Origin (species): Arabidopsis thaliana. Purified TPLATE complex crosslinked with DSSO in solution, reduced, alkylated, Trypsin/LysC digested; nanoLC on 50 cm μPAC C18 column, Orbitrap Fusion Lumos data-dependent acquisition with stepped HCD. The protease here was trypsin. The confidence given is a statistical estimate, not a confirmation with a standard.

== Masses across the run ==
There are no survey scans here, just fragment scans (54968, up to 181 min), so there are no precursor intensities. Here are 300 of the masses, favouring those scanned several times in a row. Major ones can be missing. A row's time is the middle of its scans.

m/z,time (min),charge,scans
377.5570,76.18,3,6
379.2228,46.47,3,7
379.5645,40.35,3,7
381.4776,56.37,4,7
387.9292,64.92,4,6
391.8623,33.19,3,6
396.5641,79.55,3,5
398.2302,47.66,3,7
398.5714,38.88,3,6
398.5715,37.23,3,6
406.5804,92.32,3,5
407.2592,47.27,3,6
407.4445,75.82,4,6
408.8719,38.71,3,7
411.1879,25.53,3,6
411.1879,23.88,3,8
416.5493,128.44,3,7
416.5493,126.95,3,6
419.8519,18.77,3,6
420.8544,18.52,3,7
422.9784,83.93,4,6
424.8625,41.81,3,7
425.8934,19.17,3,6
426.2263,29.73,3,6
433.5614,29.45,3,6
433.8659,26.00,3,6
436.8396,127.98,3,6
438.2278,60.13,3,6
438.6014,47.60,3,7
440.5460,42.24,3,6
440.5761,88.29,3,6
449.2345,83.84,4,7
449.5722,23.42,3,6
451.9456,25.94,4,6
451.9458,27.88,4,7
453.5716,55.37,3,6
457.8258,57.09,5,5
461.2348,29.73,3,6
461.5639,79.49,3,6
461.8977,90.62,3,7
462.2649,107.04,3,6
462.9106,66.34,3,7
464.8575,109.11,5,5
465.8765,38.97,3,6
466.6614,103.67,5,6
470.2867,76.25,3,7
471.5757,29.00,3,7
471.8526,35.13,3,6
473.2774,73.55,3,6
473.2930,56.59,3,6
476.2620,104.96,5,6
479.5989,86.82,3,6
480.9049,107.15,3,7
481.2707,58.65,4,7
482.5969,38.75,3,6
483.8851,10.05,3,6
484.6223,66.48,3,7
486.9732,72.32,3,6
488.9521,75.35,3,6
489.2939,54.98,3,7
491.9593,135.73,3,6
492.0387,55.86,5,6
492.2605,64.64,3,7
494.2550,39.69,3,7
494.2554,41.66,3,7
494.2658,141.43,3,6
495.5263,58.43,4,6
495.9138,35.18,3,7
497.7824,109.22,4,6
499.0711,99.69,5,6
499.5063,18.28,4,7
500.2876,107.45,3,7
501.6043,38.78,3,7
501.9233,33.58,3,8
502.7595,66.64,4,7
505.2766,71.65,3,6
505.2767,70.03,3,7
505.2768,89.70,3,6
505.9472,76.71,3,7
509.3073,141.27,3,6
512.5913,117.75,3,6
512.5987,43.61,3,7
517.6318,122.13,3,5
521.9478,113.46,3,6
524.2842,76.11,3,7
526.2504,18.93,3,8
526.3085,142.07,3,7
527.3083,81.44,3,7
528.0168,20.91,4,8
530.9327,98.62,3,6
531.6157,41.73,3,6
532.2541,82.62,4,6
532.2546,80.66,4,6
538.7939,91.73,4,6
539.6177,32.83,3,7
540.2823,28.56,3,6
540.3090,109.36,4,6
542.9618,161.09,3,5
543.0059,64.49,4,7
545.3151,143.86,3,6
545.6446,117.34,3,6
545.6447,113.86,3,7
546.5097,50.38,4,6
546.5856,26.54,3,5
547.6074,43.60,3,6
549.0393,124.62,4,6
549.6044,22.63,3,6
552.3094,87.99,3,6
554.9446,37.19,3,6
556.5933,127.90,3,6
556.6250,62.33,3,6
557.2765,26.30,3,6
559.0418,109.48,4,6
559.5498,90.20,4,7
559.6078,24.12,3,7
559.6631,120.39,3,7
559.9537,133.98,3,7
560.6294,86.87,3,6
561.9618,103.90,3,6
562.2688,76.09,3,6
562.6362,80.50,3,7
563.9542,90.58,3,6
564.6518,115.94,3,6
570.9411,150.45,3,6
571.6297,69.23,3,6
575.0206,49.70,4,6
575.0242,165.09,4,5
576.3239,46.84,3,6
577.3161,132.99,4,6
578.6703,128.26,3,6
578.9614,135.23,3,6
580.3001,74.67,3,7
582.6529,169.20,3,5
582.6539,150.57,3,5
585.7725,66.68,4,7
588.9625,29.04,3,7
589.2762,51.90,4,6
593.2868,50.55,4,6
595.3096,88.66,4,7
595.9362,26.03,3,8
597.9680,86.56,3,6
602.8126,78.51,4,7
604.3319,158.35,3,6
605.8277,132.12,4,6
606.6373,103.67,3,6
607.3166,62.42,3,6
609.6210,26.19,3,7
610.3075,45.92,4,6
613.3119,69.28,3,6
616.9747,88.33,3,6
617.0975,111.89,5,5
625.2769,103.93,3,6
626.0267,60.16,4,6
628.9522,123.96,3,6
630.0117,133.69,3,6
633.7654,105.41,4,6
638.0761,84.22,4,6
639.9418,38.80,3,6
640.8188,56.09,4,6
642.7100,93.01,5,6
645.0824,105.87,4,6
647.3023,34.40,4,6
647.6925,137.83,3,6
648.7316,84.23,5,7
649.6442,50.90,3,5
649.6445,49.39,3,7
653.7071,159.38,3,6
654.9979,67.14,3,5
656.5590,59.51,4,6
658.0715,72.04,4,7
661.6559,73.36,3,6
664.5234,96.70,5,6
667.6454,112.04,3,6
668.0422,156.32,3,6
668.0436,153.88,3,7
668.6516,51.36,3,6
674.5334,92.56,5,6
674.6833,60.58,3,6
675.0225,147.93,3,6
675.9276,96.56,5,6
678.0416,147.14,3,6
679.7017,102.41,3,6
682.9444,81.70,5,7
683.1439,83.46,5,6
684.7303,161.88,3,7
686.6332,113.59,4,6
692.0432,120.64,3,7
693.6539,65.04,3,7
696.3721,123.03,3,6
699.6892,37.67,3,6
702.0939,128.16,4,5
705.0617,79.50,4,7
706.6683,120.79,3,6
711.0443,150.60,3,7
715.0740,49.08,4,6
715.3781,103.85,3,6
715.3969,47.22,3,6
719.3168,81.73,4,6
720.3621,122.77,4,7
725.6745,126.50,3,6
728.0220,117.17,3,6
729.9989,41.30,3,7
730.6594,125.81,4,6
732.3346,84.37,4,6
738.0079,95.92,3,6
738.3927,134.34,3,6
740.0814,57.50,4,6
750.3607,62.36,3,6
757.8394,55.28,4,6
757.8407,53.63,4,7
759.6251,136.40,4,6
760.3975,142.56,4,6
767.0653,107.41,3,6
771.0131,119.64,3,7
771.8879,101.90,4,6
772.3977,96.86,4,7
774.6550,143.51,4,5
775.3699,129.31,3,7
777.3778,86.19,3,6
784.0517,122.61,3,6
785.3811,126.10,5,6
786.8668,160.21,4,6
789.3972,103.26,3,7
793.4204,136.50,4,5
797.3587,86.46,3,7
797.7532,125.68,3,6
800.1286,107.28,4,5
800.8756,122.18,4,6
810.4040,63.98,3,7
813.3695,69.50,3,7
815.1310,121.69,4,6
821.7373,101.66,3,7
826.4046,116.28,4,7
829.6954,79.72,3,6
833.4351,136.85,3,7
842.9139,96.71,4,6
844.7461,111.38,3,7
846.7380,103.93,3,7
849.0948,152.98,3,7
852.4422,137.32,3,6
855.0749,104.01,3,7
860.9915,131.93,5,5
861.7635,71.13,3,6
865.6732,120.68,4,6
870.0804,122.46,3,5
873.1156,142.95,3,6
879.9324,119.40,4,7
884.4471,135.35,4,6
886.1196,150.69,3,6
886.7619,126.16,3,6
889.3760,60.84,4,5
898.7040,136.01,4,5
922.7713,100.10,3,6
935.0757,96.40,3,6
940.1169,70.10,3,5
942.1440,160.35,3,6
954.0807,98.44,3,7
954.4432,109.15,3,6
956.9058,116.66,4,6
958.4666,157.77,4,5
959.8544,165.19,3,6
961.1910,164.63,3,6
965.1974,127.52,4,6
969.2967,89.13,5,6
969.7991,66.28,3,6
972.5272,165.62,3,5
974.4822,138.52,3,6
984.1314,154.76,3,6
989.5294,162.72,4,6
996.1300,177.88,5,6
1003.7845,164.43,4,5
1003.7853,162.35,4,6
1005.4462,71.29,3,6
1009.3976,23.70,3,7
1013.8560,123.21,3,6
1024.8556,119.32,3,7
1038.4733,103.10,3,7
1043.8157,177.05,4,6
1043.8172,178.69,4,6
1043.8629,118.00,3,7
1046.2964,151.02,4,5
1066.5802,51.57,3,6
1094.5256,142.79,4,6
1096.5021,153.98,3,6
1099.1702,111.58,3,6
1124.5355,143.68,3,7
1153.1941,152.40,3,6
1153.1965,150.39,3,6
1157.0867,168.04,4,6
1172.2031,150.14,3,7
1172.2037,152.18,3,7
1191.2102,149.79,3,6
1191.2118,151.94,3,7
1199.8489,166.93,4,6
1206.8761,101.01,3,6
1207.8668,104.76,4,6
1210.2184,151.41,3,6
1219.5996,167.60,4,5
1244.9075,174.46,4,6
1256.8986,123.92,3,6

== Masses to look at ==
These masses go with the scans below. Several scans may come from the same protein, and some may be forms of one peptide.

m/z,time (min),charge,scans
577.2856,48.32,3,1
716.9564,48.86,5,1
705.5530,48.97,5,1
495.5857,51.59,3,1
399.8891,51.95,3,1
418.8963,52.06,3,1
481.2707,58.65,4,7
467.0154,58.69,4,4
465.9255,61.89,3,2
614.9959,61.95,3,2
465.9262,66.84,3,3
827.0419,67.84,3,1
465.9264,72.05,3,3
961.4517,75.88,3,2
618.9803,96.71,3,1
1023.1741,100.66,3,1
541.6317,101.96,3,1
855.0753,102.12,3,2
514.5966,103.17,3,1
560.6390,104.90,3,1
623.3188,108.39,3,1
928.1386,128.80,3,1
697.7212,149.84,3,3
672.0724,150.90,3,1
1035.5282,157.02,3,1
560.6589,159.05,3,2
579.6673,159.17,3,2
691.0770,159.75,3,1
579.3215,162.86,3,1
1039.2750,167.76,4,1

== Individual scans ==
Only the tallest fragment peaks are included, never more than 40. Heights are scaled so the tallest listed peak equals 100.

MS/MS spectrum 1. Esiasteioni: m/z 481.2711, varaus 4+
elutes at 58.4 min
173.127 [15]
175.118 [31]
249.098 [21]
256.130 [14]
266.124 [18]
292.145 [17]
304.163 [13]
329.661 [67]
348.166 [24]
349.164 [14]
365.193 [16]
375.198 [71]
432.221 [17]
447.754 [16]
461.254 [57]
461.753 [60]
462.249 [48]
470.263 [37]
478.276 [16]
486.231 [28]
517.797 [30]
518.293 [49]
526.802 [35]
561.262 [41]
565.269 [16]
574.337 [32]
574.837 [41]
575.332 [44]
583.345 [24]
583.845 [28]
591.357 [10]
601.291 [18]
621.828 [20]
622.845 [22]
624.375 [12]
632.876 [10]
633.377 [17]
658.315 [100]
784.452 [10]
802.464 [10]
What it could be:
#1 QHVIIPNHILVPE[Carbamidomethyl]AER, more likely than not
Fragment annotation: 175.12 -> y(1), 304.16 -> y(2), 375.20 -> y(3), 561.26 -> y(4), 658.32 -> y(5), 329.66 -> y(5)++, 266.12 -> b(2), 365.19 -> b(3), 478.28 -> b(4), 591.36 -> b(5), 470.26 -> b(8)++, 526.80 -> b(9)++, 583.35 -> b(10)++, 632.88 -> b(11)++, 249.10 -> b(2)-NH3, 348.17 -> b(3)-NH3, 461.25 -> b(4)-NH3, 574.34 -> b(5)-NH3, 784.45 -> b(7)-H2O, 517.80 -> b(9)-H2O++, 518.29 -> b(9)-NH3++, 574.84 -> b(10)-NH3++, 349.16 -> int PNH, 575.33 -> int PNHIL, 583.85 -> b(10)++ isotope

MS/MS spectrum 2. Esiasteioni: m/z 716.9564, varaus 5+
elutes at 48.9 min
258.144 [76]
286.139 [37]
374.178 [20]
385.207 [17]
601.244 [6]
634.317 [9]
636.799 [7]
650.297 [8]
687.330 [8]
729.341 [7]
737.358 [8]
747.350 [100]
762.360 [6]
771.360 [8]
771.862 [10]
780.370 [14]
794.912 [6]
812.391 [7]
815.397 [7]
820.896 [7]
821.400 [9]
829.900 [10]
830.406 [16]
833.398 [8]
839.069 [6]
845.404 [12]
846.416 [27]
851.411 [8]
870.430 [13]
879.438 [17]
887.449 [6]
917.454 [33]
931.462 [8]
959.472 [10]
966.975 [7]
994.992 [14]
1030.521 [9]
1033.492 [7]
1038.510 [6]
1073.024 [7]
What it could be:
#1 EWKPKPVVNH[Carbamidomethyl]NTTQGSGASSTGETLAVPTEASDK, less likely
#2 [Carbamidomethyl]-EWKPKPVVNHNTTQGSGASSTGETLAVPTEASDK, less likely
The peaks do not settle the modification site.
Fragment annotation, assuming the first: 650.30 -> y(6), 747.35 -> y(7), 374.18 -> y(7)++, 846.42 -> y(8), 917.45 -> y(9), 794.91 -> b(13)++, 887.45 -> b(15)++, 959.47 -> b(17)++, 994.99 -> b(18)++, 1038.51 -> b(19)++, 729.34 -> y(7)-H2O, 1073.02 -> b(20)-H2O++, 601.24 -> int PTEASD

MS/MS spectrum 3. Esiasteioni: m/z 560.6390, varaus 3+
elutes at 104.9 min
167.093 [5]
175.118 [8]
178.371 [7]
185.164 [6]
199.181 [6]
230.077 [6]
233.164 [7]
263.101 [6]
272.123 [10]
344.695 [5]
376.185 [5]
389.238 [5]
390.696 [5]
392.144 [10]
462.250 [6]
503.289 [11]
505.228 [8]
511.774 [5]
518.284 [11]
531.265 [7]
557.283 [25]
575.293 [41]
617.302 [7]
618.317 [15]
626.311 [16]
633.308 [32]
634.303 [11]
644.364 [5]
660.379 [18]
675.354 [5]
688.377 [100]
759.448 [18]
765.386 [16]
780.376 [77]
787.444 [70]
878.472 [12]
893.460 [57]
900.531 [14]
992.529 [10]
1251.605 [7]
What it could be:
#1 [Carbamidomethyl]-RPYTLVLFDEIEK, more likely than not
Fragment annotation: 389.24 -> y(3), 518.28 -> y(4), 633.31 -> y(5), 780.38 -> y(6), 390.70 -> y(6)++, 893.46 -> y(7), 992.53 -> y(8), 575.29 -> b(4), 688.38 -> b(5), 344.70 -> b(5)++, 787.44 -> b(6), 900.53 -> b(7), 557.28 -> b(4)-H2O, 660.38 -> a(5), 759.45 -> a(6), 263.10 -> int FD, 376.19 -> int LFD, 392.14 -> int FDE, 505.23 -> int LFDE

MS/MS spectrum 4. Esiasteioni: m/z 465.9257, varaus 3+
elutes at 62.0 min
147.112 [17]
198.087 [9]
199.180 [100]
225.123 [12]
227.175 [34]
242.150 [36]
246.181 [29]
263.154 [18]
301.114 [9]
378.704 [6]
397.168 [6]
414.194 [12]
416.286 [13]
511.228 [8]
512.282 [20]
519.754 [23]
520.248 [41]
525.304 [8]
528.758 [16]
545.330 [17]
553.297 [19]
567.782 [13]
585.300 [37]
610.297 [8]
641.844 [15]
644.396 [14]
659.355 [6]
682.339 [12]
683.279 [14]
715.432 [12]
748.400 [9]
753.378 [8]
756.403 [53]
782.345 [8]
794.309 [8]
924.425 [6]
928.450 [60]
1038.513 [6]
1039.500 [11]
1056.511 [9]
What it could be:
#1 LLLQD[Carbamidomethyl]PFHEVK, highly likely
Fragment annotation: 147.11 -> y(1), 246.18 -> y(2), 512.28 -> y(4), 659.36 -> y(5), 756.40 -> y(6), 378.70 -> y(6)++, 928.45 -> y(7), 1056.51 -> y(8), 528.76 -> y(8)++, 585.30 -> y(9)++, 641.84 -> y(10)++, 227.18 -> b(2), 519.75 -> y(8)-H2O++, 520.25 -> y(8)-NH3++, 199.18 -> a(2), 242.15 -> int LQ, 301.11 -> int QD[Carbamidomethyl], 414.19 -> int LQD[Carbamidomethyl], 511.23 -> int PFHE, 610.30 -> int PFHEV

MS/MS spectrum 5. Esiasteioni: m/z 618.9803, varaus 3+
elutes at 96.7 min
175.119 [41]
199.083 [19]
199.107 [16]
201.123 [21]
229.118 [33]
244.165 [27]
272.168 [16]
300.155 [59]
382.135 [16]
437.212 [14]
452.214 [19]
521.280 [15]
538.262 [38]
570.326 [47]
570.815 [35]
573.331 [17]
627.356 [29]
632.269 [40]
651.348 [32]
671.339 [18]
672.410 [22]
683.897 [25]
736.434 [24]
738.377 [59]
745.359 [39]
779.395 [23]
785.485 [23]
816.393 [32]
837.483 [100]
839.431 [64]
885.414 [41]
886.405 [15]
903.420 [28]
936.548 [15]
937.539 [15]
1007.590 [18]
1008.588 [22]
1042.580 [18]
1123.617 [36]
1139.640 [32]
What it could be:
#1 [Carbamidomethyl]-KMEADLASLTSLTFDR, less likely
#2 KME[Carbamidomethyl]ADLASLTSLTFDR, less likely
#3 KM[Carbamidomethyl]EADLASLTSLTFDR, less likely
#4 KMEAD[Carbamidomethyl]LASLTSLTFDR, less likely
The peaks do not settle the modification site.
Fragment annotation, assuming the first: 175.12 -> y(1), 437.21 -> y(3), 538.26 -> y(4), 651.35 -> y(5), 738.38 -> y(6), 839.43 -> y(7), 632.27 -> b(5), 745.36 -> b(6), 816.39 -> b(7), 903.42 -> b(8), 452.21 -> b(8)++, 885.41 -> b(8)-H2O, 886.41 -> b(8)-NH3, 300.16 -> int ADL

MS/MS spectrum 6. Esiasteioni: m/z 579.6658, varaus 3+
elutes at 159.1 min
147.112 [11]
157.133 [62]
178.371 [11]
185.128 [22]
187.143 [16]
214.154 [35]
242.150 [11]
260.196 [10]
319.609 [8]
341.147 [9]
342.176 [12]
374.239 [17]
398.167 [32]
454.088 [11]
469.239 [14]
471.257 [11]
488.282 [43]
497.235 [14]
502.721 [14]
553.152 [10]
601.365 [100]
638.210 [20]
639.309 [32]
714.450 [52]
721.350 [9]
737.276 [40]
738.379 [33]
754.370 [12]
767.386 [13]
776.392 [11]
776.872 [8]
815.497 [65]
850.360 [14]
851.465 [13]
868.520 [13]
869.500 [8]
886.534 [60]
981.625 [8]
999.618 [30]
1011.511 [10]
What it could be:
#1 AIGPQD[Carbamidomethyl]VLATLLNNLK, less likely
#2 [Carbamidomethyl]-AIGPQDVLATLLNNLK, less likely
The peaks do not settle the modification site.
Fragment annotation, assuming the first: 147.11 -> y(1), 260.20 -> y(2), 374.24 -> y(3), 488.28 -> y(4), 601.37 -> y(5), 714.45 -> y(6), 815.50 -> y(7), 886.53 -> y(8), 999.62 -> y(9), 185.13 -> b(2), 242.15 -> b(3), 639.31 -> b(6), 738.38 -> b(7), 851.47 -> b(8), 471.26 -> y(4)-NH3, 868.52 -> y(8)-H2O, 869.50 -> y(8)-NH3, 721.35 -> b(7)-NH3, 157.13 -> a(2), 214.15 -> a(3), 342.18 -> int LNN, 398.17 -> int PQD[Carbamidomethyl], 497.24 -> int PQD[Carbamidomethyl]V

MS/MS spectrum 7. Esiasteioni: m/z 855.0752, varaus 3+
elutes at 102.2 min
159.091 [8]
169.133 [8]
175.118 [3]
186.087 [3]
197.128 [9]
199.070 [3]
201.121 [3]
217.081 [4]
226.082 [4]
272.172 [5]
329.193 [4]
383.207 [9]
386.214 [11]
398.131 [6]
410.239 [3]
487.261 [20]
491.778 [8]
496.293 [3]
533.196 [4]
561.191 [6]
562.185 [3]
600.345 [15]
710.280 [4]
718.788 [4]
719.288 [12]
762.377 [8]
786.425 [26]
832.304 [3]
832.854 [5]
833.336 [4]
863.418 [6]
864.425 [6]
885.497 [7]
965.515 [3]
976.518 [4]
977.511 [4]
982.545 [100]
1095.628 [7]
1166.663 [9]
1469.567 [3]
What it could be:
#1 ENN[Deamidated]GYSTTGQQSEALPVWITGPGR, highly likely
Fragment annotation: 175.12 -> y(1), 329.19 -> y(3), 386.21 -> y(4), 487.26 -> y(5), 600.35 -> y(6), 786.43 -> y(7), 885.50 -> y(8), 982.55 -> y(9), 491.78 -> y(9)++, 1095.63 -> y(10), 1166.66 -> y(11), 965.52 -> y(9)-NH3, 226.08 -> b(2)-H2O, 398.13 -> b(4)-H2O, 561.19 -> b(5)-H2O, 169.13 -> int PV-CO, 186.09 -> int GQ, 197.13 -> int PV, 199.07 -> int SE-H2O, 217.08 -> int SE, 383.21 -> int PVW, 496.29 -> int LPVW, 159.09 -> imm. W

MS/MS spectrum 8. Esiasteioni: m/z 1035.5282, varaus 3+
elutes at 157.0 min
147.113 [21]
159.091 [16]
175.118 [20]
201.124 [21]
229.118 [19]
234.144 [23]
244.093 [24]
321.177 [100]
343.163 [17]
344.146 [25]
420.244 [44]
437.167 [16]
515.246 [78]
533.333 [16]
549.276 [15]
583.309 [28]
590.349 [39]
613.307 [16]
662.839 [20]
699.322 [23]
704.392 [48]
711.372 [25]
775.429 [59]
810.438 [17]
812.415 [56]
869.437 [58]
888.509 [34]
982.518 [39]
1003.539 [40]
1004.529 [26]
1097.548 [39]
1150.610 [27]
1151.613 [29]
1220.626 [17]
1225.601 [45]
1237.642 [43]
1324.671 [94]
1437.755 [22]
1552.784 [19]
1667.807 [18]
What it could be:
#1 KGEEAPSLGLDQVLDDLSSFDLANGLVSSK, almost certain
Fragment annotation: 147.11 -> y(1), 234.14 -> y(2), 321.18 -> y(3), 420.24 -> y(4), 533.33 -> y(5), 590.35 -> y(6), 704.39 -> y(7), 775.43 -> y(8), 888.51 -> y(9), 1003.54 -> y(10), 1150.61 -> y(11), 1237.64 -> y(12), 515.25 -> b(5), 699.32 -> b(7), 812.42 -> b(8), 869.44 -> b(9), 982.52 -> b(10), 1097.55 -> b(11), 549.28 -> b(11)++, 1225.60 -> b(12), 613.31 -> b(12)++, 1324.67 -> b(13), 662.84 -> b(13)++, 1437.76 -> b(14), 1552.78 -> b(15), 1667.81 -> b(16), 201.12 -> int SL, 229.12 -> int LD, 244.09 -> int DQ, 343.16 -> int DQV, 344.15 -> int LDD, 437.17 -> int SSFD, 583.31 -> int PSLGLD, 1151.61 -> y(11) isotope

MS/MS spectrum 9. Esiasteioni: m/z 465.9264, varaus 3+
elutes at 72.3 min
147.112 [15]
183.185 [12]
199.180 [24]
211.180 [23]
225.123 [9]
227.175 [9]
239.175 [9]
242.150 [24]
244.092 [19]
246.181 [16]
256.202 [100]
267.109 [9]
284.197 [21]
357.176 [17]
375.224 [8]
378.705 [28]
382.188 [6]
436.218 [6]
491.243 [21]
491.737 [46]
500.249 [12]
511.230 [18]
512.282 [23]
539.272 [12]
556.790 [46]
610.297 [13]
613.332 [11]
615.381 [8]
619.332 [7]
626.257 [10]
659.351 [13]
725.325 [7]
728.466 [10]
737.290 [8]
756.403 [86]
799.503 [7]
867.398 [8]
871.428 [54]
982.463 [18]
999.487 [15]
Same precursor as scan 4, but 10 min later. A modification may sit on another residue here, which would move the fragments between the two sites. Recurring here: that scan's y(1), y(2), y(4), y(5), y(6) and y(6)++.
What it could be:
#1 [Carbamidomethyl]-LLLQDPFHEVK, more likely than not
Fragment annotation: 147.11 -> y(1), 246.18 -> y(2), 375.22 -> y(3), 512.28 -> y(4), 659.35 -> y(5), 756.40 -> y(6), 378.71 -> y(6)++, 871.43 -> y(7), 436.22 -> y(7)++, 999.49 -> y(8), 500.25 -> y(8)++, 556.79 -> y(9)++, 613.33 -> y(10)++, 284.20 -> b(2), 982.46 -> y(8)-NH3, 491.24 -> y(8)-H2O++, 491.74 -> y(8)-NH3++, 256.20 -> a(2), 199.18 -> int LL-CO, 227.18 -> int LL, 242.15 -> int LQ, 244.09 -> int QD, 267.11 -> int HE, 357.18 -> int LQD, 382.19 -> int PFH, 511.23 -> int PFHE, 610.30 -> int PFHEV

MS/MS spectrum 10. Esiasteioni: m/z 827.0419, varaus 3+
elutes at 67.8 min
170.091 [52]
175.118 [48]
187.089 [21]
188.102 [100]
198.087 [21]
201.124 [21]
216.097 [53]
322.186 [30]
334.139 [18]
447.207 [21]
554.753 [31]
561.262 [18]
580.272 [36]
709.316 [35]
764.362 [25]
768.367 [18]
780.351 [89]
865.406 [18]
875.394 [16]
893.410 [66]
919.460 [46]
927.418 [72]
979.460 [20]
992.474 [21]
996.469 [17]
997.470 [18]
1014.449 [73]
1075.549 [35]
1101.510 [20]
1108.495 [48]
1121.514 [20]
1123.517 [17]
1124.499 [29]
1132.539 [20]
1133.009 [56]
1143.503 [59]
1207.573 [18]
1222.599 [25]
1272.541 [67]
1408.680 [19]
What it could be:
#1 [Carbamidomethyl]-SAPLSHNSQEVEESFAEEEFR, about even
Fragment annotation: 175.12 -> y(1), 322.19 -> y(2), 580.27 -> y(4), 709.32 -> y(5), 780.35 -> y(6), 927.42 -> y(7), 1014.45 -> y(8), 1143.50 -> y(9), 1272.54 -> y(10), 216.10 -> b(2), 764.36 -> b(7), 979.46 -> b(9), 1108.50 -> b(10), 554.75 -> b(10)++, 1207.57 -> b(11), 198.09 -> b(2)-H2O, 188.10 -> a(2), 201.12 -> int LS

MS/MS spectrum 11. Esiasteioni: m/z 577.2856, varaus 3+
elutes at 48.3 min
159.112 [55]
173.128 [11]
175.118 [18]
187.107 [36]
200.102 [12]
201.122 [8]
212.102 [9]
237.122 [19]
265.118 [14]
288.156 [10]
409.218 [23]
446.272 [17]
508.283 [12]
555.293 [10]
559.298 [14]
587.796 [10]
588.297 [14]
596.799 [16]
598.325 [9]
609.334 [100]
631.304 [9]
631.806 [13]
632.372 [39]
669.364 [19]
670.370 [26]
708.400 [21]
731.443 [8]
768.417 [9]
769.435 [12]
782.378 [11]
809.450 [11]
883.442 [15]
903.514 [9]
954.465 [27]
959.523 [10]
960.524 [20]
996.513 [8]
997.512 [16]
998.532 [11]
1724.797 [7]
What it could be:
#1 SVTYSPDGNTVTVAYR, almost certain
Fragment annotation: 175.12 -> y(1), 409.22 -> y(3), 508.28 -> y(4), 609.33 -> y(5), 708.40 -> y(6), 809.45 -> y(7), 596.80 -> y(11)++, 187.11 -> b(2), 288.16 -> b(3), 587.80 -> y(11)-H2O++, 631.30 -> y(12)-H2O++, 631.81 -> y(12)-NH3++, 159.11 -> a(2), 173.13 -> int VT-CO, 201.12 -> int VT, 237.12 -> int TY-CO, 265.12 -> int TY, 588.30 -> y(11)-H2O++ isotope
Likely also present: RVNEVAVGGGGVSVAVTR [z=3] - 446.27 -> y(4), 598.33 -> b(5), 632.37 -> y(6), 669.36 -> b(6), 731.44 -> y(7), 959.52 -> y(11), 996.51 -> b(11)

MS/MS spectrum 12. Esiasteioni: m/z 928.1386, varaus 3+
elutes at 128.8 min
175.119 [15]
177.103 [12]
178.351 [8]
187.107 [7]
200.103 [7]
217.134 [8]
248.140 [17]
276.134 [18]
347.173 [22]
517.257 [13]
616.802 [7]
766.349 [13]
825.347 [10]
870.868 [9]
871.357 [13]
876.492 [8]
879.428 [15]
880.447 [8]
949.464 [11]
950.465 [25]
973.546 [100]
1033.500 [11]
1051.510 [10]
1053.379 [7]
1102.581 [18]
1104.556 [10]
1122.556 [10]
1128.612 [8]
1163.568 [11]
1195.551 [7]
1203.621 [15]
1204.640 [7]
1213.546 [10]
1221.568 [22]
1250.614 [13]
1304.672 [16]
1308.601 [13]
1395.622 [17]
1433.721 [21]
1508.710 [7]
What it could be:
#1 DTLHNANLATAQVETTEPFVNEIVR, almost certain
Fragment annotation: 175.12 -> y(1), 876.49 -> y(7), 973.55 -> y(8), 1102.58 -> y(9), 1203.62 -> y(10), 1304.67 -> y(11), 1433.72 -> y(12), 766.35 -> b(7), 879.43 -> b(8), 950.47 -> b(9), 1051.51 -> b(10), 1122.56 -> b(11), 1250.61 -> b(12), 1033.50 -> b(10)-H2O, 517.26 -> b(10)-H2O++, 1104.56 -> b(11)-H2O, 616.80 -> b(12)-H2O++, 200.10 -> int AQ

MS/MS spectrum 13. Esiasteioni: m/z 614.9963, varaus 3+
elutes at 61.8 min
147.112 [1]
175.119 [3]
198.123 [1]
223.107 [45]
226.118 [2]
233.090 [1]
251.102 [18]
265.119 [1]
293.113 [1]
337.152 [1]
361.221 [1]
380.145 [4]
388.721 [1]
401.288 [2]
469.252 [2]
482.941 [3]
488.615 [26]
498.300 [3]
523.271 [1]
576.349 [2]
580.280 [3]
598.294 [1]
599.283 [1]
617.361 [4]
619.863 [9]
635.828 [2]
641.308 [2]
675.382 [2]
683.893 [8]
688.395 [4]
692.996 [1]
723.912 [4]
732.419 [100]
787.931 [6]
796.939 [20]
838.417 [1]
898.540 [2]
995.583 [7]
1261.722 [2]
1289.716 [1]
What it could be:
#1 SYEPQSRPPLASELLR, almost certain
Fragment annotation: 175.12 -> y(1), 401.29 -> y(3), 617.36 -> y(5), 688.40 -> y(6), 898.54 -> y(8), 995.58 -> y(9), 498.30 -> y(9)++, 576.35 -> y(10)++, 619.86 -> y(11)++, 683.89 -> y(12)++, 732.42 -> y(13)++, 488.62 -> y(13)+++, 796.94 -> y(14)++, 251.10 -> b(2), 380.15 -> b(3), 675.38 -> y(12)-NH3++, 723.91 -> y(13)-NH3++, 787.93 -> y(14)-H2O++, 233.09 -> b(2)-H2O, 223.11 -> a(2), 198.12 -> int PQ-CO, 226.12 -> int PQ, 265.12 -> int YE-CO, 293.11 -> int YE, 469.25 -> int PQSR

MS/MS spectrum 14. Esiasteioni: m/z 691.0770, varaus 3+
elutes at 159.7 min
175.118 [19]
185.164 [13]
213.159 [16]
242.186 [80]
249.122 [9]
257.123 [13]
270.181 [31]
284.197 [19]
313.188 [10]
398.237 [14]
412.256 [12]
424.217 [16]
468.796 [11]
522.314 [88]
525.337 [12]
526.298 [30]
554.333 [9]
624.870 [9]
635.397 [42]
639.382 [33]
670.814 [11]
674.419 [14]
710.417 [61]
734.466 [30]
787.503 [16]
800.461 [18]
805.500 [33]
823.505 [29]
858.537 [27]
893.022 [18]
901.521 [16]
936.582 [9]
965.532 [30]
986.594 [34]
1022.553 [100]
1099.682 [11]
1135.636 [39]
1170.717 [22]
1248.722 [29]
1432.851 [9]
What it could be:
#1 [Carbamidomethyl]-IVQQIAILIGC[Carbamidomethyl]AVLPHLR, more likely than not
Fragment annotation: 175.12 -> y(1), 522.31 -> y(4), 635.40 -> y(5), 734.47 -> y(6), 805.50 -> y(7), 965.53 -> y(8), 1022.55 -> y(9), 1135.64 -> y(10), 1248.72 -> y(11), 624.87 -> y(11)++, 1432.85 -> y(13), 901.52 -> y(16)++, 270.18 -> b(2), 398.24 -> b(3), 526.30 -> b(4), 639.38 -> b(5), 710.42 -> b(6), 823.51 -> b(7), 936.58 -> b(8), 242.19 -> a(2), 185.16 -> int VL-CO, 213.16 -> int VL, 257.12 -> int QQ, 284.20 -> int LIG, 313.19 -> int QIA

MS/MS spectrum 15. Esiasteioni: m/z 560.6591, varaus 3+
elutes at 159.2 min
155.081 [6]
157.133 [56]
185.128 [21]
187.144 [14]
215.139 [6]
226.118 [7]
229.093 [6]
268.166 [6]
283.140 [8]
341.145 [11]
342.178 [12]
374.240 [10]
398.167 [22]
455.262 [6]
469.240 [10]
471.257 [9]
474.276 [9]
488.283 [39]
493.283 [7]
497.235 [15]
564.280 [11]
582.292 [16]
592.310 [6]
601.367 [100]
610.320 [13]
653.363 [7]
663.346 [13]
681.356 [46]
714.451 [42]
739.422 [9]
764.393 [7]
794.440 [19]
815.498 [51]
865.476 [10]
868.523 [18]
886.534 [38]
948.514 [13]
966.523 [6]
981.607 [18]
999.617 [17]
What it could be:
#1 AIGPQDVLATLLNNLK, almost certain
Fragment annotation: 374.24 -> y(3), 488.28 -> y(4), 601.37 -> y(5), 714.45 -> y(6), 815.50 -> y(7), 886.53 -> y(8), 999.62 -> y(9), 185.13 -> b(2), 582.29 -> b(6), 681.36 -> b(7), 794.44 -> b(8), 865.48 -> b(9), 966.52 -> b(10), 471.26 -> y(4)-NH3, 868.52 -> y(8)-H2O, 981.61 -> y(9)-H2O, 739.42 -> y(14)-H2O++, 564.28 -> b(6)-H2O, 663.35 -> b(7)-H2O, 948.51 -> b(10)-H2O, 157.13 -> a(2), 653.36 -> a(7), 155.08 -> int GP, 187.14 -> int TL-CO, 215.14 -> int TL, 226.12 -> int PQ, 229.09 -> int NN, 268.17 -> int IGP, 283.14 -> int GPQ, 341.15 -> int PQD, 342.18 -> int LNN, 398.17 -> int GPQD, 455.26 -> int LLNN

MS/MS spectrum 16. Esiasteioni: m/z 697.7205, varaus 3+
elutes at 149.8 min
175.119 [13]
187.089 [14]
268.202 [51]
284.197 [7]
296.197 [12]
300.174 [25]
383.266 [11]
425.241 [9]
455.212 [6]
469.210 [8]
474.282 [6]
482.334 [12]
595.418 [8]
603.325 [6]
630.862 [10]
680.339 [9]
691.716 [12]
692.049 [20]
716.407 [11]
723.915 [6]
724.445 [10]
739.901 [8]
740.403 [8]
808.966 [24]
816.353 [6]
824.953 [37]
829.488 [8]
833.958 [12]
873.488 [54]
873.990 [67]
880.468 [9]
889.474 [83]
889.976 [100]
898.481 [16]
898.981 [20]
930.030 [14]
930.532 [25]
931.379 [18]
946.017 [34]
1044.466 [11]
What it could be:
#1 [Carbamidomethyl]-ILVVIEPLLIDEDYYAR, about even
Fragment annotation: 175.12 -> y(1), 816.35 -> y(6), 931.38 -> y(7), 1044.47 -> y(8), 603.33 -> y(15)+++, 284.20 -> b(2), 383.27 -> b(3), 482.33 -> b(4), 595.42 -> b(5), 691.72 -> precursor-H2O+++, 692.05 -> precursor-NH3+++

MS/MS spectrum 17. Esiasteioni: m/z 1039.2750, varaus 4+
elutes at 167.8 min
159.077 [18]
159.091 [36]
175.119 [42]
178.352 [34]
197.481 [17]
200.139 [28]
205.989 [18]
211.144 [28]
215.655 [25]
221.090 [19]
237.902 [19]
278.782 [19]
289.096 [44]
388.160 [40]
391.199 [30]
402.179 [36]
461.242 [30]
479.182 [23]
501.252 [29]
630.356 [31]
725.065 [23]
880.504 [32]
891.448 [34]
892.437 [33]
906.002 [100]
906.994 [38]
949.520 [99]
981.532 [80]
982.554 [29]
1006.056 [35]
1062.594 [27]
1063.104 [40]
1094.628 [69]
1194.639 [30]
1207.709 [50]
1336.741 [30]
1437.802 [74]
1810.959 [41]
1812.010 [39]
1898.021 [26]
What it could be:
#1 VC[Carbamidomethyl]GAIYNLAQGYEDSGASSSLLSPYLTEIITHLLAAAER, highly likely
Fragment annotation: 175.12 -> y(1), 630.36 -> y(6), 880.50 -> y(8), 981.53 -> y(9), 1094.63 -> y(10), 1207.71 -> y(11), 1336.74 -> y(12), 1437.80 -> y(13), 906.00 -> y(16)++, 1898.02 -> y(17), 949.52 -> y(17)++, 1006.06 -> y(18)++, 1062.59 -> y(19)++, 388.16 -> b(4), 501.25 -> b(5), 891.45 -> b(8), 159.08 -> int AS, 221.09 -> int GY, 289.10 -> int C[Carbamidomethyl]GA, 391.20 -> int IYN, 402.18 -> int C[Carbamidomethyl]GAI, 1063.10 -> y(19)++ isotope

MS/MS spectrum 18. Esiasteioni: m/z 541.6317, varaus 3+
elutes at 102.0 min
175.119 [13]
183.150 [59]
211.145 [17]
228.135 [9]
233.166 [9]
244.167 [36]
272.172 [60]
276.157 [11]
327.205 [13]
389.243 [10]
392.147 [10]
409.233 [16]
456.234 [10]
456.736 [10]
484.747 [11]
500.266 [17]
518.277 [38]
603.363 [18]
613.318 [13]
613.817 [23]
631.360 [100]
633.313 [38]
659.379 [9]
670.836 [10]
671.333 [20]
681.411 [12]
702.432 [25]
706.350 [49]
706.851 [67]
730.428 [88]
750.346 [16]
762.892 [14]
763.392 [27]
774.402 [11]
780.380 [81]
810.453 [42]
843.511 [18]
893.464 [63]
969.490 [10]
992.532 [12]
What it could be:
#1 RPYTLVLFDEIEK, almost certain
Fragment annotation: 276.16 -> y(2), 389.24 -> y(3), 633.31 -> y(5), 780.38 -> y(6), 893.46 -> y(7), 992.53 -> y(8), 518.28 -> b(4), 631.36 -> b(5), 730.43 -> b(6), 843.51 -> b(7), 500.27 -> b(4)-H2O, 603.36 -> a(5), 702.43 -> a(6), 392.15 -> int FDE

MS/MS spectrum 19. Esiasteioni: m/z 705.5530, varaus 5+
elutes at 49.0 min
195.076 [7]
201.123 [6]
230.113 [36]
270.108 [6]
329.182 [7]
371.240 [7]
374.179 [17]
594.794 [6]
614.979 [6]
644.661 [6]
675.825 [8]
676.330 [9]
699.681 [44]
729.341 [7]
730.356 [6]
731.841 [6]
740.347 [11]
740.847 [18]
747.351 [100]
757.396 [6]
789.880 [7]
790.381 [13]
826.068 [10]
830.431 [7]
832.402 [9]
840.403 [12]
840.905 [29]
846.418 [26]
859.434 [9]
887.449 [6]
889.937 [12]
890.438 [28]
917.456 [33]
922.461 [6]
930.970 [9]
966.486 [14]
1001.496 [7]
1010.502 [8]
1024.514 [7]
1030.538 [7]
What it could be:
#1 EWKPKPVVNHNTTQGSGASSTGETLAVPTEASDK, about even
Fragment annotation: 747.35 -> y(7), 374.18 -> y(7)++, 846.42 -> y(8), 917.46 -> y(9), 1030.54 -> y(10), 832.40 -> y(17)++, 830.43 -> b(14)++, 930.97 -> b(17)++, 966.49 -> b(18)++, 644.66 -> b(18)+++, 729.34 -> y(7)-H2O, 757.40 -> b(13)-H2O++, 922.46 -> b(17)-NH3++, 1001.50 -> b(19)-NH3++, 230.11 -> int TQ

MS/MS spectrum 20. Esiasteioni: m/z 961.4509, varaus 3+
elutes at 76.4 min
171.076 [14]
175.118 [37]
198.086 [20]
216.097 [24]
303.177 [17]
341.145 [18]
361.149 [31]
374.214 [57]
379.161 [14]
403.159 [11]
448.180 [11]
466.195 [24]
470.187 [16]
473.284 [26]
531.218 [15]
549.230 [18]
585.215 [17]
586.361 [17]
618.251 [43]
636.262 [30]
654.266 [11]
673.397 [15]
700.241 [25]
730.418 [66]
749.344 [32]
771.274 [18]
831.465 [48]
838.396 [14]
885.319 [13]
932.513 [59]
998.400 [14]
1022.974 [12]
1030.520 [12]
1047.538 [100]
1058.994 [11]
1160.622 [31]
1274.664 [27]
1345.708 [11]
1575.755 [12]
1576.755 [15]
What it could be:
#1 [Carbamidomethyl]-ASYSTSIAPNEEDDANLDTTGSLVAQR, more likely than not
Fragment annotation: 175.12 -> y(1), 303.18 -> y(2), 374.21 -> y(3), 473.28 -> y(4), 586.36 -> y(5), 673.40 -> y(6), 730.42 -> y(7), 831.47 -> y(8), 932.51 -> y(9), 1047.54 -> y(10), 1160.62 -> y(11), 1274.66 -> y(12), 1345.71 -> y(13), 1575.76 -> y(15), 1022.97 -> y(19)++, 216.10 -> b(2), 379.16 -> b(3), 466.20 -> b(4), 654.27 -> b(6), 838.40 -> b(8), 1030.52 -> y(10)-NH3, 198.09 -> b(2)-H2O, 361.15 -> b(3)-H2O, 448.18 -> b(4)-H2O, 549.23 -> b(5)-H2O, 636.26 -> b(6)-H2O, 749.34 -> b(7)-H2O, 341.15 -> int PNE, 470.19 -> int PNEE, 585.22 -> int PNEED, 700.24 -> int PNEEDD, 1576.76 -> y(15) isotope

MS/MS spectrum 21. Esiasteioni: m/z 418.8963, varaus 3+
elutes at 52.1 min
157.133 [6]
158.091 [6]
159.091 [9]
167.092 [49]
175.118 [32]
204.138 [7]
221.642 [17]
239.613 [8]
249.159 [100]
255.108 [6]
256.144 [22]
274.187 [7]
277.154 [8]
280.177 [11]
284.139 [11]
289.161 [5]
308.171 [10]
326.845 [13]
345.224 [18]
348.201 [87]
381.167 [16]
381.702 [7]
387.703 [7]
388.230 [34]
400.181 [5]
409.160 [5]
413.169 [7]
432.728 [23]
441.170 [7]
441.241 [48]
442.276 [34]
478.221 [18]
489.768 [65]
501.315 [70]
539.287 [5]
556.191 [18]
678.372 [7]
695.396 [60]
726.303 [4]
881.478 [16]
What it could be:
#1 YIPWH[Carbamidomethyl]IVNR, highly likely
Fragment annotation: 175.12 -> y(1), 289.16 -> y(2), 388.23 -> y(3), 501.32 -> y(4), 695.40 -> y(5), 348.20 -> y(5)++, 881.48 -> y(6), 441.24 -> y(6)++, 489.77 -> y(7)++, 326.85 -> y(7)+++, 277.15 -> b(2), 158.09 -> y(1)-NH3, 678.37 -> y(5)-NH3, 432.73 -> y(6)-NH3++, 249.16 -> a(2), 256.14 -> int PW-CO, 280.18 -> int H[Carbamidomethyl]I-CO, 284.14 -> int PW, 308.17 -> int H[Carbamidomethyl]I, 381.17 -> int WH[Carbamidomethyl], 478.22 -> int PWH[Carbamidomethyl], 159.09 -> imm. W

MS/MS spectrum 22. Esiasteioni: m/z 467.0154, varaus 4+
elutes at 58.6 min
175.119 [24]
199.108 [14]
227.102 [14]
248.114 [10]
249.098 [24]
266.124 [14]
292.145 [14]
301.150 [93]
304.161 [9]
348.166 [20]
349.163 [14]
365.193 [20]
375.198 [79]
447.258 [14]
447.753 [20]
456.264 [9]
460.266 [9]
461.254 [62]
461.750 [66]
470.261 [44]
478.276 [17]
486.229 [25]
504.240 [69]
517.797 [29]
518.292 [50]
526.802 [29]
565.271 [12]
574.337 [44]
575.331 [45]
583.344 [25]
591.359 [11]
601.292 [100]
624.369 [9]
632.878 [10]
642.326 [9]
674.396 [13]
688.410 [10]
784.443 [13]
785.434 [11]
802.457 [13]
What it could be:
#1 QHVIIPNHILVPEAER, almost certain
Fragment annotation: 175.12 -> y(1), 304.16 -> y(2), 375.20 -> y(3), 504.24 -> y(4), 601.29 -> y(5), 301.15 -> y(5)++, 266.12 -> b(2), 365.19 -> b(3), 478.28 -> b(4), 591.36 -> b(5), 688.41 -> b(6), 802.46 -> b(7), 470.26 -> b(8)++, 526.80 -> b(9)++, 583.34 -> b(10)++, 632.88 -> b(11)++, 486.23 -> y(4)-H2O, 292.15 -> y(5)-H2O++, 248.11 -> b(2)-H2O, 249.10 -> b(2)-NH3, 348.17 -> b(3)-NH3, 460.27 -> b(4)-H2O, 461.25 -> b(4)-NH3, 574.34 -> b(5)-NH3, 784.44 -> b(7)-H2O, 785.43 -> b(7)-NH3, 461.75 -> b(8)-NH3++, 517.80 -> b(9)-H2O++, 518.29 -> b(9)-NH3++, 624.37 -> b(11)-NH3++, 199.11 -> int PE-CO, 227.10 -> int PE, 349.16 -> int PNH, 575.33 -> int PNHIL, 674.40 -> int PNHILV

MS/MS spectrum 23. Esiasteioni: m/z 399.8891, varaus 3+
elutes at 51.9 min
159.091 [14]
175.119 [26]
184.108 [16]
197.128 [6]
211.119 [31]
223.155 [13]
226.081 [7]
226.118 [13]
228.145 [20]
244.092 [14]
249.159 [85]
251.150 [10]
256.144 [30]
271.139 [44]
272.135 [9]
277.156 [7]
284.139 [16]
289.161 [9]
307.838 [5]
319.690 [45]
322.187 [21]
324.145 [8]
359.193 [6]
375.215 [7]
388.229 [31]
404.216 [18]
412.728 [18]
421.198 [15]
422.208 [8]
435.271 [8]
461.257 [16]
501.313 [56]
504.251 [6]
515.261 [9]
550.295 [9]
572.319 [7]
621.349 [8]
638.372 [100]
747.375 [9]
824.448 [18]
Compared with scan 21, this peptide measures about 57.02 Da lighter. Shared peaks include scan 21's b(2), y(1), y(2), y(3) and y(4). Shifted by that mass, divided by the ion's charge: scan 21's y(5) to 638.37, y(5)++ to 319.69, y(6) to 824.45, y(6)++ to 412.73, y(7)++ to 461.26.
What it could be:
#1 YIPWHIVNR, almost certain
Fragment annotation: 175.12 -> y(1), 289.16 -> y(2), 388.23 -> y(3), 501.31 -> y(4), 638.37 -> y(5), 319.69 -> y(5)++, 824.45 -> y(6), 412.73 -> y(6)++, 461.26 -> y(7)++, 307.84 -> y(7)+++, 277.16 -> b(2), 272.14 -> y(2)-NH3, 621.35 -> y(5)-NH3, 404.22 -> y(6)-NH3++, 249.16 -> a(2), 223.16 -> int HI-CO, 251.15 -> int HI, 256.14 -> int PW-CO, 284.14 -> int PW, 324.15 -> int WH, 421.20 -> int PWH, 159.09 -> imm. W

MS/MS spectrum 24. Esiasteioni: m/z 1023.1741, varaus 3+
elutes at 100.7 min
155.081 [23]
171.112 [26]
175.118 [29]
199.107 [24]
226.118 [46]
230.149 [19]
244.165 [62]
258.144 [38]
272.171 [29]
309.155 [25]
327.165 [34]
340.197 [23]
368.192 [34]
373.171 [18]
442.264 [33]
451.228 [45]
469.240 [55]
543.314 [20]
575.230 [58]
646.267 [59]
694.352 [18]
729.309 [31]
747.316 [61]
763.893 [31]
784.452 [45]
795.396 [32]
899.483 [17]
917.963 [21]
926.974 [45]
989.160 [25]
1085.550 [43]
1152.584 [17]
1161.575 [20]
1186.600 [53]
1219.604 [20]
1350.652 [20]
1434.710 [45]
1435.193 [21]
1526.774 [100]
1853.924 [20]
What it could be:
#1 [Carbamidomethyl]-VTDSDATPGGGVTPGATPSGVTWDGLATPTPK, about even
Fragment annotation: 244.17 -> y(2), 442.26 -> y(4), 543.31 -> y(5), 784.45 -> y(8), 899.48 -> y(9), 1085.55 -> y(10), 1186.60 -> y(11), 1526.77 -> y(15), 763.89 -> y(15)++, 926.97 -> y(19)++, 258.14 -> b(2), 373.17 -> b(3), 575.23 -> b(5), 646.27 -> b(6), 747.32 -> b(7), 917.96 -> y(19)-H2O++, 1152.58 -> y(25)-NH3++, 729.31 -> b(7)-H2O, 230.15 -> a(2), 155.08 -> int PG, 171.11 -> int GL, 199.11 -> int TP, 226.12 -> int PGA, 327.17 -> int ATPG, 368.19 -> int PGGGV, 469.24 -> int PGGGVT

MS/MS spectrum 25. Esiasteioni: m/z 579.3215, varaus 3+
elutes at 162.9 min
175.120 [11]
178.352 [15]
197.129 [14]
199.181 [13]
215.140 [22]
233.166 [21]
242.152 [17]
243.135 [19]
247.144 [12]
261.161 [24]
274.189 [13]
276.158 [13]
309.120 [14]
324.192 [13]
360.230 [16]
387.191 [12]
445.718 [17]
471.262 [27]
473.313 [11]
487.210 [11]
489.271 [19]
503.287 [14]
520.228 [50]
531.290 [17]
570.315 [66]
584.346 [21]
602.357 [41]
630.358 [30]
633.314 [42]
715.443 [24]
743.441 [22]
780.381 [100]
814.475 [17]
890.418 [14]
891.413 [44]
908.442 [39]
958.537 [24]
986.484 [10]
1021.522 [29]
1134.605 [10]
What it could be:
#1 ELVFLILQFLDEEK, almost certain
Fragment annotation: 276.16 -> y(2), 520.23 -> y(4), 633.31 -> y(5), 780.38 -> y(6), 908.44 -> y(7), 1021.52 -> y(8), 1134.61 -> y(9), 243.14 -> b(2), 489.27 -> b(4), 602.36 -> b(5), 715.44 -> b(6), 387.19 -> y(3)-H2O, 890.42 -> y(7)-H2O, 891.41 -> y(7)-NH3, 445.72 -> y(7)-H2O++, 324.19 -> b(3)-H2O, 471.26 -> b(4)-H2O, 584.35 -> b(5)-H2O, 215.14 -> a(2), 233.17 -> int FL-CO, 242.15 -> int LQ, 247.14 -> int VF, 261.16 -> int FL, 360.23 -> int LVF, 473.31 -> int LVFL

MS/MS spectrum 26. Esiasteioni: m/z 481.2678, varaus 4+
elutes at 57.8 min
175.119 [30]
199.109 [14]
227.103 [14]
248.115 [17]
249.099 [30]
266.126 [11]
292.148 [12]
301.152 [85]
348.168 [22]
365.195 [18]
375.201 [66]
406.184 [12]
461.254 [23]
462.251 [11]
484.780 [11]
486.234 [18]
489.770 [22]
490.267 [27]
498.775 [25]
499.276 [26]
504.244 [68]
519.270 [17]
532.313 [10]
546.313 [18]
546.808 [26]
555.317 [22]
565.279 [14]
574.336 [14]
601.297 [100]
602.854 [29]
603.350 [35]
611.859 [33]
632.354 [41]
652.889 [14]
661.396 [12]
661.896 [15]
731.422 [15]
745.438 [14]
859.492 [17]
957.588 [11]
What it could be: none found

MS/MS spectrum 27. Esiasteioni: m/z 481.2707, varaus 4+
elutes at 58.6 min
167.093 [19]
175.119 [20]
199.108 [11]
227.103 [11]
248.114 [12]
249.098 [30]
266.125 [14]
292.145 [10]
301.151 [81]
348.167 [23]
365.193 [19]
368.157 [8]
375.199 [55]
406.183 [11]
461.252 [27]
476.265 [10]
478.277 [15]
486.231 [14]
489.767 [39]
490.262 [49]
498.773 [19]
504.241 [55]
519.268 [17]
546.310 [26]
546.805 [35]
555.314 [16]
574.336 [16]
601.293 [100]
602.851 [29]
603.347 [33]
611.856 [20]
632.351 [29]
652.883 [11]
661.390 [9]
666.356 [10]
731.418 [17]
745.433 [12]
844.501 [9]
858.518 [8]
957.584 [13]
Relative to scan 22, the neutral mass is about 57.02 Da heavier. The peaks in common include scan 22's b(2), b(3), b(4), y(1), y(3), y(4), y(5) and y(5)++. Shifted by that mass, divided by the ion's charge: scan 22's b(8)++ to 498.77, b(9)++ to 555.31, b(10)++ to 611.86, b(11)++ to 661.39.
What it could be:
#1 QHVIIPNH[Carbamidomethyl]ILVPEAER, more likely than not
Fragment annotation: 175.12 -> y(1), 375.20 -> y(3), 504.24 -> y(4), 601.29 -> y(5), 301.15 -> y(5)++, 666.36 -> y(11)++, 266.13 -> b(2), 365.19 -> b(3), 478.28 -> b(4), 498.77 -> b(8)++, 555.31 -> b(9)++, 611.86 -> b(10)++, 661.39 -> b(11)++, 486.23 -> y(4)-H2O, 292.15 -> y(5)-H2O++, 248.11 -> b(2)-H2O, 249.10 -> b(2)-NH3, 348.17 -> b(3)-NH3, 461.25 -> b(4)-NH3, 574.34 -> b(5)-NH3, 489.77 -> b(8)-H2O++, 490.26 -> b(8)-NH3++, 546.31 -> b(9)-H2O++, 546.81 -> b(9)-NH3++, 602.85 -> b(10)-H2O++, 603.35 -> b(10)-NH3++, 652.88 -> b(11)-NH3++, 199.11 -> int PE-CO, 227.10 -> int PE, 406.18 -> int PNH[Carbamidomethyl], 519.27 -> int IPNH[Carbamidomethyl], 632.35 -> int PNH[Carbamidomethyl]IL, 731.42 -> int PNH[Carbamidomethyl]ILV

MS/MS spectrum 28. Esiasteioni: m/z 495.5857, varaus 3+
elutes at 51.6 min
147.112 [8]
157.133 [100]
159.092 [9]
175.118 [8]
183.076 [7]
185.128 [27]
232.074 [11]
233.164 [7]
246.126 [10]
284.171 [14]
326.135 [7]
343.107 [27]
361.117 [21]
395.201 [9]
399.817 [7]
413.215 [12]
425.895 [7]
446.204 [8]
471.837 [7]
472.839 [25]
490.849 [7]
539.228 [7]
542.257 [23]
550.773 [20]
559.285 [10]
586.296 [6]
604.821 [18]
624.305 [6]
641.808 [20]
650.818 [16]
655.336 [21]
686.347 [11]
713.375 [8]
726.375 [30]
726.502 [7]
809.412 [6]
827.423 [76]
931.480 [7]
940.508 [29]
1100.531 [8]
What it could be:
#1 AIEAC[Carbamidomethyl]ITAIEEHK, almost certain
Fragment annotation: 147.11 -> y(1), 284.17 -> y(2), 413.22 -> y(3), 542.26 -> y(4), 655.34 -> y(5), 726.38 -> y(6), 827.42 -> y(7), 940.51 -> y(8), 1100.53 -> y(9), 550.77 -> y(9)++, 586.30 -> y(10)++, 650.82 -> y(11)++, 185.13 -> b(2), 395.20 -> y(3)-H2O, 809.41 -> y(7)-H2O, 641.81 -> y(11)-H2O++, 157.13 -> a(2), 232.07 -> int AC[Carbamidomethyl], 343.11 -> int EAC[Carbamidomethyl]-H2O, 361.12 -> int EAC[Carbamidomethyl], 446.20 -> int AC[Carbamidomethyl]IT

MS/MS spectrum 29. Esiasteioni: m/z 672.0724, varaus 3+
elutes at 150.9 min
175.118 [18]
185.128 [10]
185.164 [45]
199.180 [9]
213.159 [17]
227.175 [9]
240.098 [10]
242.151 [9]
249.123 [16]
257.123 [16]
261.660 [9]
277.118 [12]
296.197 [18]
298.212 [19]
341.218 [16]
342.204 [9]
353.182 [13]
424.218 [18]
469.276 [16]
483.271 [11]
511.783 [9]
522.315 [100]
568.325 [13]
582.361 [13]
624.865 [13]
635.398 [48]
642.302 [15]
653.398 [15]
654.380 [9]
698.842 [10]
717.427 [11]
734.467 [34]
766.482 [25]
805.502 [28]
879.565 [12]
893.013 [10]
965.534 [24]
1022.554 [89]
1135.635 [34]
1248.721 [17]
What it could be:
#1 IVQQIAILIGC[Carbamidomethyl]AVLPHLR, almost certain
Fragment annotation: 175.12 -> y(1), 522.32 -> y(4), 261.66 -> y(4)++, 635.40 -> y(5), 734.47 -> y(6), 805.50 -> y(7), 965.53 -> y(8), 483.27 -> y(8)++, 1022.55 -> y(9), 511.78 -> y(9)++, 1135.64 -> y(10), 568.33 -> y(10)++, 1248.72 -> y(11), 624.87 -> y(11)++, 213.16 -> b(2), 341.22 -> b(3), 469.28 -> b(4), 582.36 -> b(5), 653.40 -> b(6), 766.48 -> b(7), 879.57 -> b(8), 893.01 -> y(16)-NH3++, 185.16 -> a(2), 185.13 -> int IA, 199.18 -> int IL-CO, 227.18 -> int IL, 242.15 -> int QI, 257.12 -> int QQ, 298.21 -> int IAI

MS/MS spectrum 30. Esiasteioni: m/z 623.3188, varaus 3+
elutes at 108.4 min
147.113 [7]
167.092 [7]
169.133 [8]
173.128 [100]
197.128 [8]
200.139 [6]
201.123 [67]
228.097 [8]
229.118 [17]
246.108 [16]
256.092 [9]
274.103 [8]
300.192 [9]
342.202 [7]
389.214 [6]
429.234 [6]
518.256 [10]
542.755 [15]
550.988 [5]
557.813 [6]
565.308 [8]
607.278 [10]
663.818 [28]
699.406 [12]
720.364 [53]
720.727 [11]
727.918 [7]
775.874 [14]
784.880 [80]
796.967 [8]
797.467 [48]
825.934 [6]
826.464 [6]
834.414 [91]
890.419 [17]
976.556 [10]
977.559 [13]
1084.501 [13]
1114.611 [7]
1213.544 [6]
What it could be:
#1 SLVEIIEH[Carbamidomethyl]GLSDENQK, more likely than not
Fragment annotation: 147.11 -> y(1), 389.21 -> y(3), 518.26 -> y(4), 890.42 -> y(8), 1084.50 -> y(9), 542.76 -> y(9)++, 1213.54 -> y(10), 607.28 -> y(10)++, 663.82 -> y(11)++, 720.36 -> y(12)++, 784.88 -> y(13)++, 834.41 -> y(14)++, 201.12 -> b(2), 300.19 -> b(3), 429.23 -> b(4), 775.87 -> y(13)-H2O++, 173.13 -> a(2), 229.12 -> int VE, 342.20 -> int LVE

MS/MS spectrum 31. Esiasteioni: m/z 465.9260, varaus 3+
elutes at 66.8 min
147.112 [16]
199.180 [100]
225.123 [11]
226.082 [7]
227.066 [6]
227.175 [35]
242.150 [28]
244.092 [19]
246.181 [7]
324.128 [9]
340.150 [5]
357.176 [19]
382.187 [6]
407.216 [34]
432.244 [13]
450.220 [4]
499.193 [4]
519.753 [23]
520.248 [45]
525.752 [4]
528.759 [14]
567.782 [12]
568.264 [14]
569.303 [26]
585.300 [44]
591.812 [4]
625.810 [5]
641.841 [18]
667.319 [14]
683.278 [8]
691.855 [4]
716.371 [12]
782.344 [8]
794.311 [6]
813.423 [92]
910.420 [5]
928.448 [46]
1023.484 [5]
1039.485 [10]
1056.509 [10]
The same precursor as scan 4, but 5 min later. A modification may sit on another residue here, which would move the fragments between the two sites. Shared peaks include that scan's b(2), y(1), y(2), y(7), y(8), y(8)++, y(9)++ and y(10)++.
What it could be:
#1 LLLQDPFHE[Carbamidomethyl]VK, more likely than not
#2 LLLQDPFH[Carbamidomethyl]EVK, less likely
The peaks do not settle the modification site.
Fragment annotation, assuming the first: 147.11 -> y(1), 246.18 -> y(2), 432.24 -> y(3), 569.30 -> y(4), 716.37 -> y(5), 813.42 -> y(6), 407.22 -> y(6)++, 928.45 -> y(7), 1056.51 -> y(8), 528.76 -> y(8)++, 585.30 -> y(9)++, 641.84 -> y(10)++, 227.18 -> b(2), 1039.49 -> y(8)-NH3, 519.75 -> y(8)-H2O++, 520.25 -> y(8)-NH3++, 199.18 -> a(2), 242.15 -> int LQ, 244.09 -> int QD, 324.13 -> int HE[Carbamidomethyl], 357.18 -> int LQD, 382.19 -> int PFH, 667.32 -> int PFHE[Carbamidomethyl]V

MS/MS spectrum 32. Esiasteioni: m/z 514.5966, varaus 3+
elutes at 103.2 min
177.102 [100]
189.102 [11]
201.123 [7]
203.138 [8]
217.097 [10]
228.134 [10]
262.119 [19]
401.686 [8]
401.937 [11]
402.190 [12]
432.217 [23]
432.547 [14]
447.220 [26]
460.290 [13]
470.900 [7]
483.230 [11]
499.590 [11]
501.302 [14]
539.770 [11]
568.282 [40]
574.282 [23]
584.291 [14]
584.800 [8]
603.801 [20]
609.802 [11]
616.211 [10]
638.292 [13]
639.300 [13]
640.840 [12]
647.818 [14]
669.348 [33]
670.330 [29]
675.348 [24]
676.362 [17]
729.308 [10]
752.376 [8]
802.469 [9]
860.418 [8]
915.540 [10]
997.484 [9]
What it could be:
#1 [Carbamidomethyl]-FGLGLHLYHEDAL, highly likely
Fragment annotation: 203.14 -> y(2), 860.42 -> y(7), 997.48 -> y(8), 584.29 -> y(10)++, 640.84 -> y(11)++, 669.35 -> y(12)++, 262.12 -> b(2), 432.22 -> b(4), 670.33 -> b(11)++, 729.31 -> y(6)-H2O, 603.80 -> b(10)-H2O++, 177.10 -> a(1), 228.13 -> int GLG

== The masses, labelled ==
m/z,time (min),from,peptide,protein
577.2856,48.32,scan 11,SVTYSPDGNTVTVAYR,RAD52-1
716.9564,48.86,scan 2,EWKPKPVVNH[Carbamidomethyl]NTTQGSGASSTGETLAVPTEASDK (only a guess),"Flocculation protein (DUF1296) (Q0WUY5), if the peptide is right"
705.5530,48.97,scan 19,EWKPKPVVNHNTTQGSGASSTGETLAVPTEASDK (uncertain),"Flocculation protein (DUF1296) (Q0WUY5), if the peptide is right"
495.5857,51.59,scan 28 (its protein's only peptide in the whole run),AIEAC[Carbamidomethyl]ITAIEEHK,EIF2A (rests on one peptide)
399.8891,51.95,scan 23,YIPWHIVNR,RAD52-1
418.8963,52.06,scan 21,YIPWH[Carbamidomethyl]IVNR,RAD52-1
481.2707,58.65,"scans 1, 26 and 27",QHVIIPNH[Carbamidomethyl]ILVPEAER (uncertain),"Flocculation protein (DUF1296) (Q0WUY5), if the peptide is right"
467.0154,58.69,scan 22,QHVIIPNHILVPEAER,Flocculation protein (DUF1296) (Q0WUY5)
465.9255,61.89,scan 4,LLLQD[Carbamidomethyl]PFHEVK,Flocculation protein (DUF1296) (Q0WUY5)
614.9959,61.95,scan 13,SYEPQSRPPLASELLR,LSG1-1
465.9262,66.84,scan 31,LLLQDPFHE[Carbamidomethyl]VK (site uncertain),Flocculation protein (DUF1296) (Q0WUY5)
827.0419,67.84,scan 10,[Carbamidomethyl]-SAPLSHNSQEVEESFAEEEFR (uncertain),"Flocculation protein (DUF1296) (Q0WUY5), if the peptide is right"
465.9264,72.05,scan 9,[Carbamidomethyl]-LLLQDPFHEVK (uncertain),"Flocculation protein (DUF1296) (Q0WUY5), if the peptide is right"
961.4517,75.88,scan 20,[Carbamidomethyl]-ASYSTSIAPNEEDDANLDTTGSLVAQR (uncertain),"hypothetical protein (A0A654GF01), if the peptide is right"
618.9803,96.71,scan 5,[Carbamidomethyl]-KMEADLASLTSLTFDR (only a guess),"hypothetical protein (A0A654GF01), if the peptide is right"
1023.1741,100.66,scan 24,[Carbamidomethyl]-VTDSDATPGGGVTPGATPSGVTWDGLATPTPK (only a guess),"hypothetical protein (A0A654GF01), if the peptide is right"
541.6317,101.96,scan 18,RPYTLVLFDEIEK,CLPC2
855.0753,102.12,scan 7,ENN[Deamidated]GYSTTGQQSEALPVWITGPGR,Flocculation protein (DUF1296) (Q0WUY5)
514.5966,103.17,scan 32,[Carbamidomethyl]-FGLGLHLYHEDAL,RAD52-1
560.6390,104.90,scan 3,[Carbamidomethyl]-RPYTLVLFDEIEK (uncertain),"CLPC2, if the peptide is right"
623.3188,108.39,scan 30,SLVEIIEH[Carbamidomethyl]GLSDENQK (uncertain),"hypothetical protein (A0A654GF01), if the peptide is right"
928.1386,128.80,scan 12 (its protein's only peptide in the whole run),DTLHNANLATAQVETTEPFVNEIVR,T6H20.50 (rests on one peptide)
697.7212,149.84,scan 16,[Carbamidomethyl]-ILVVIEPLLIDEDYYAR (only a guess),"hypothetical protein (A0A654GF01), if the peptide is right"
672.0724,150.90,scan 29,IVQQIAILIGC[Carbamidomethyl]AVLPHLR,hypothetical protein (A0A654GF01)
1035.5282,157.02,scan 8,KGEEAPSLGLDQVLDDLSSFDLANGLVSSK,LSG1-1
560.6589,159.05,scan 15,AIGPQDVLATLLNNLK,hypothetical protein (A0A654GF01)
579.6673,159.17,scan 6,AIGPQD[Carbamidomethyl]VLATLLNNLK (only a guess),"hypothetical protein (A0A654GF01), if the peptide is right"
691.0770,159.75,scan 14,[Carbamidomethyl]-IVQQIAILIGC[Carbamidomethyl]AVLPHLR (uncertain),"hypothetical protein (A0A654GF01), if the peptide is right"
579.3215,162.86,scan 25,ELVFLILQFLDEEK,TPL (or a close relative)
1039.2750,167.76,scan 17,VC[Carbamidomethyl]GAIYNLAQGYEDSGASSSLLSPYLTEIITHLLAAAER,Importin N-terminal domain-containing protein (A0A178VBV4)

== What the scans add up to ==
- Scans 4, 7, 22 and 31: 3 peptides of Flocculation protein (DUF1296) (At3g07660, Q0WUY5). These scans cover residues 52-62, 367-382 and 737-760 of its 841 residues. Scans 1, 2, 9, 10, 19 and 27 may belong here too.
- Scans 8 and 13: 2 peptides of GTPase LSG1-1 (LSG1-1, Q9SHS8). These scans cover residues 414-429 and 497-526 of its 537 residues.
- Scans 11, 21, 23 and 32: 3 peptides of DNA repair RAD52-like protein 1, mitochondrial (RAD52-1, Q9FVV7). These scans cover residues 82-90, 105-120 and 164-176 of its 176 residues.
- Scans 15 and 29: 2 peptides of hypothetical protein (AN1_LOCUS26742, A0A654GF01). These scans cover residues 632-649 and 1053-1068 of its 1270 residues. Scans 5, 6, 14, 16, 20, 24 and 30 may belong here too.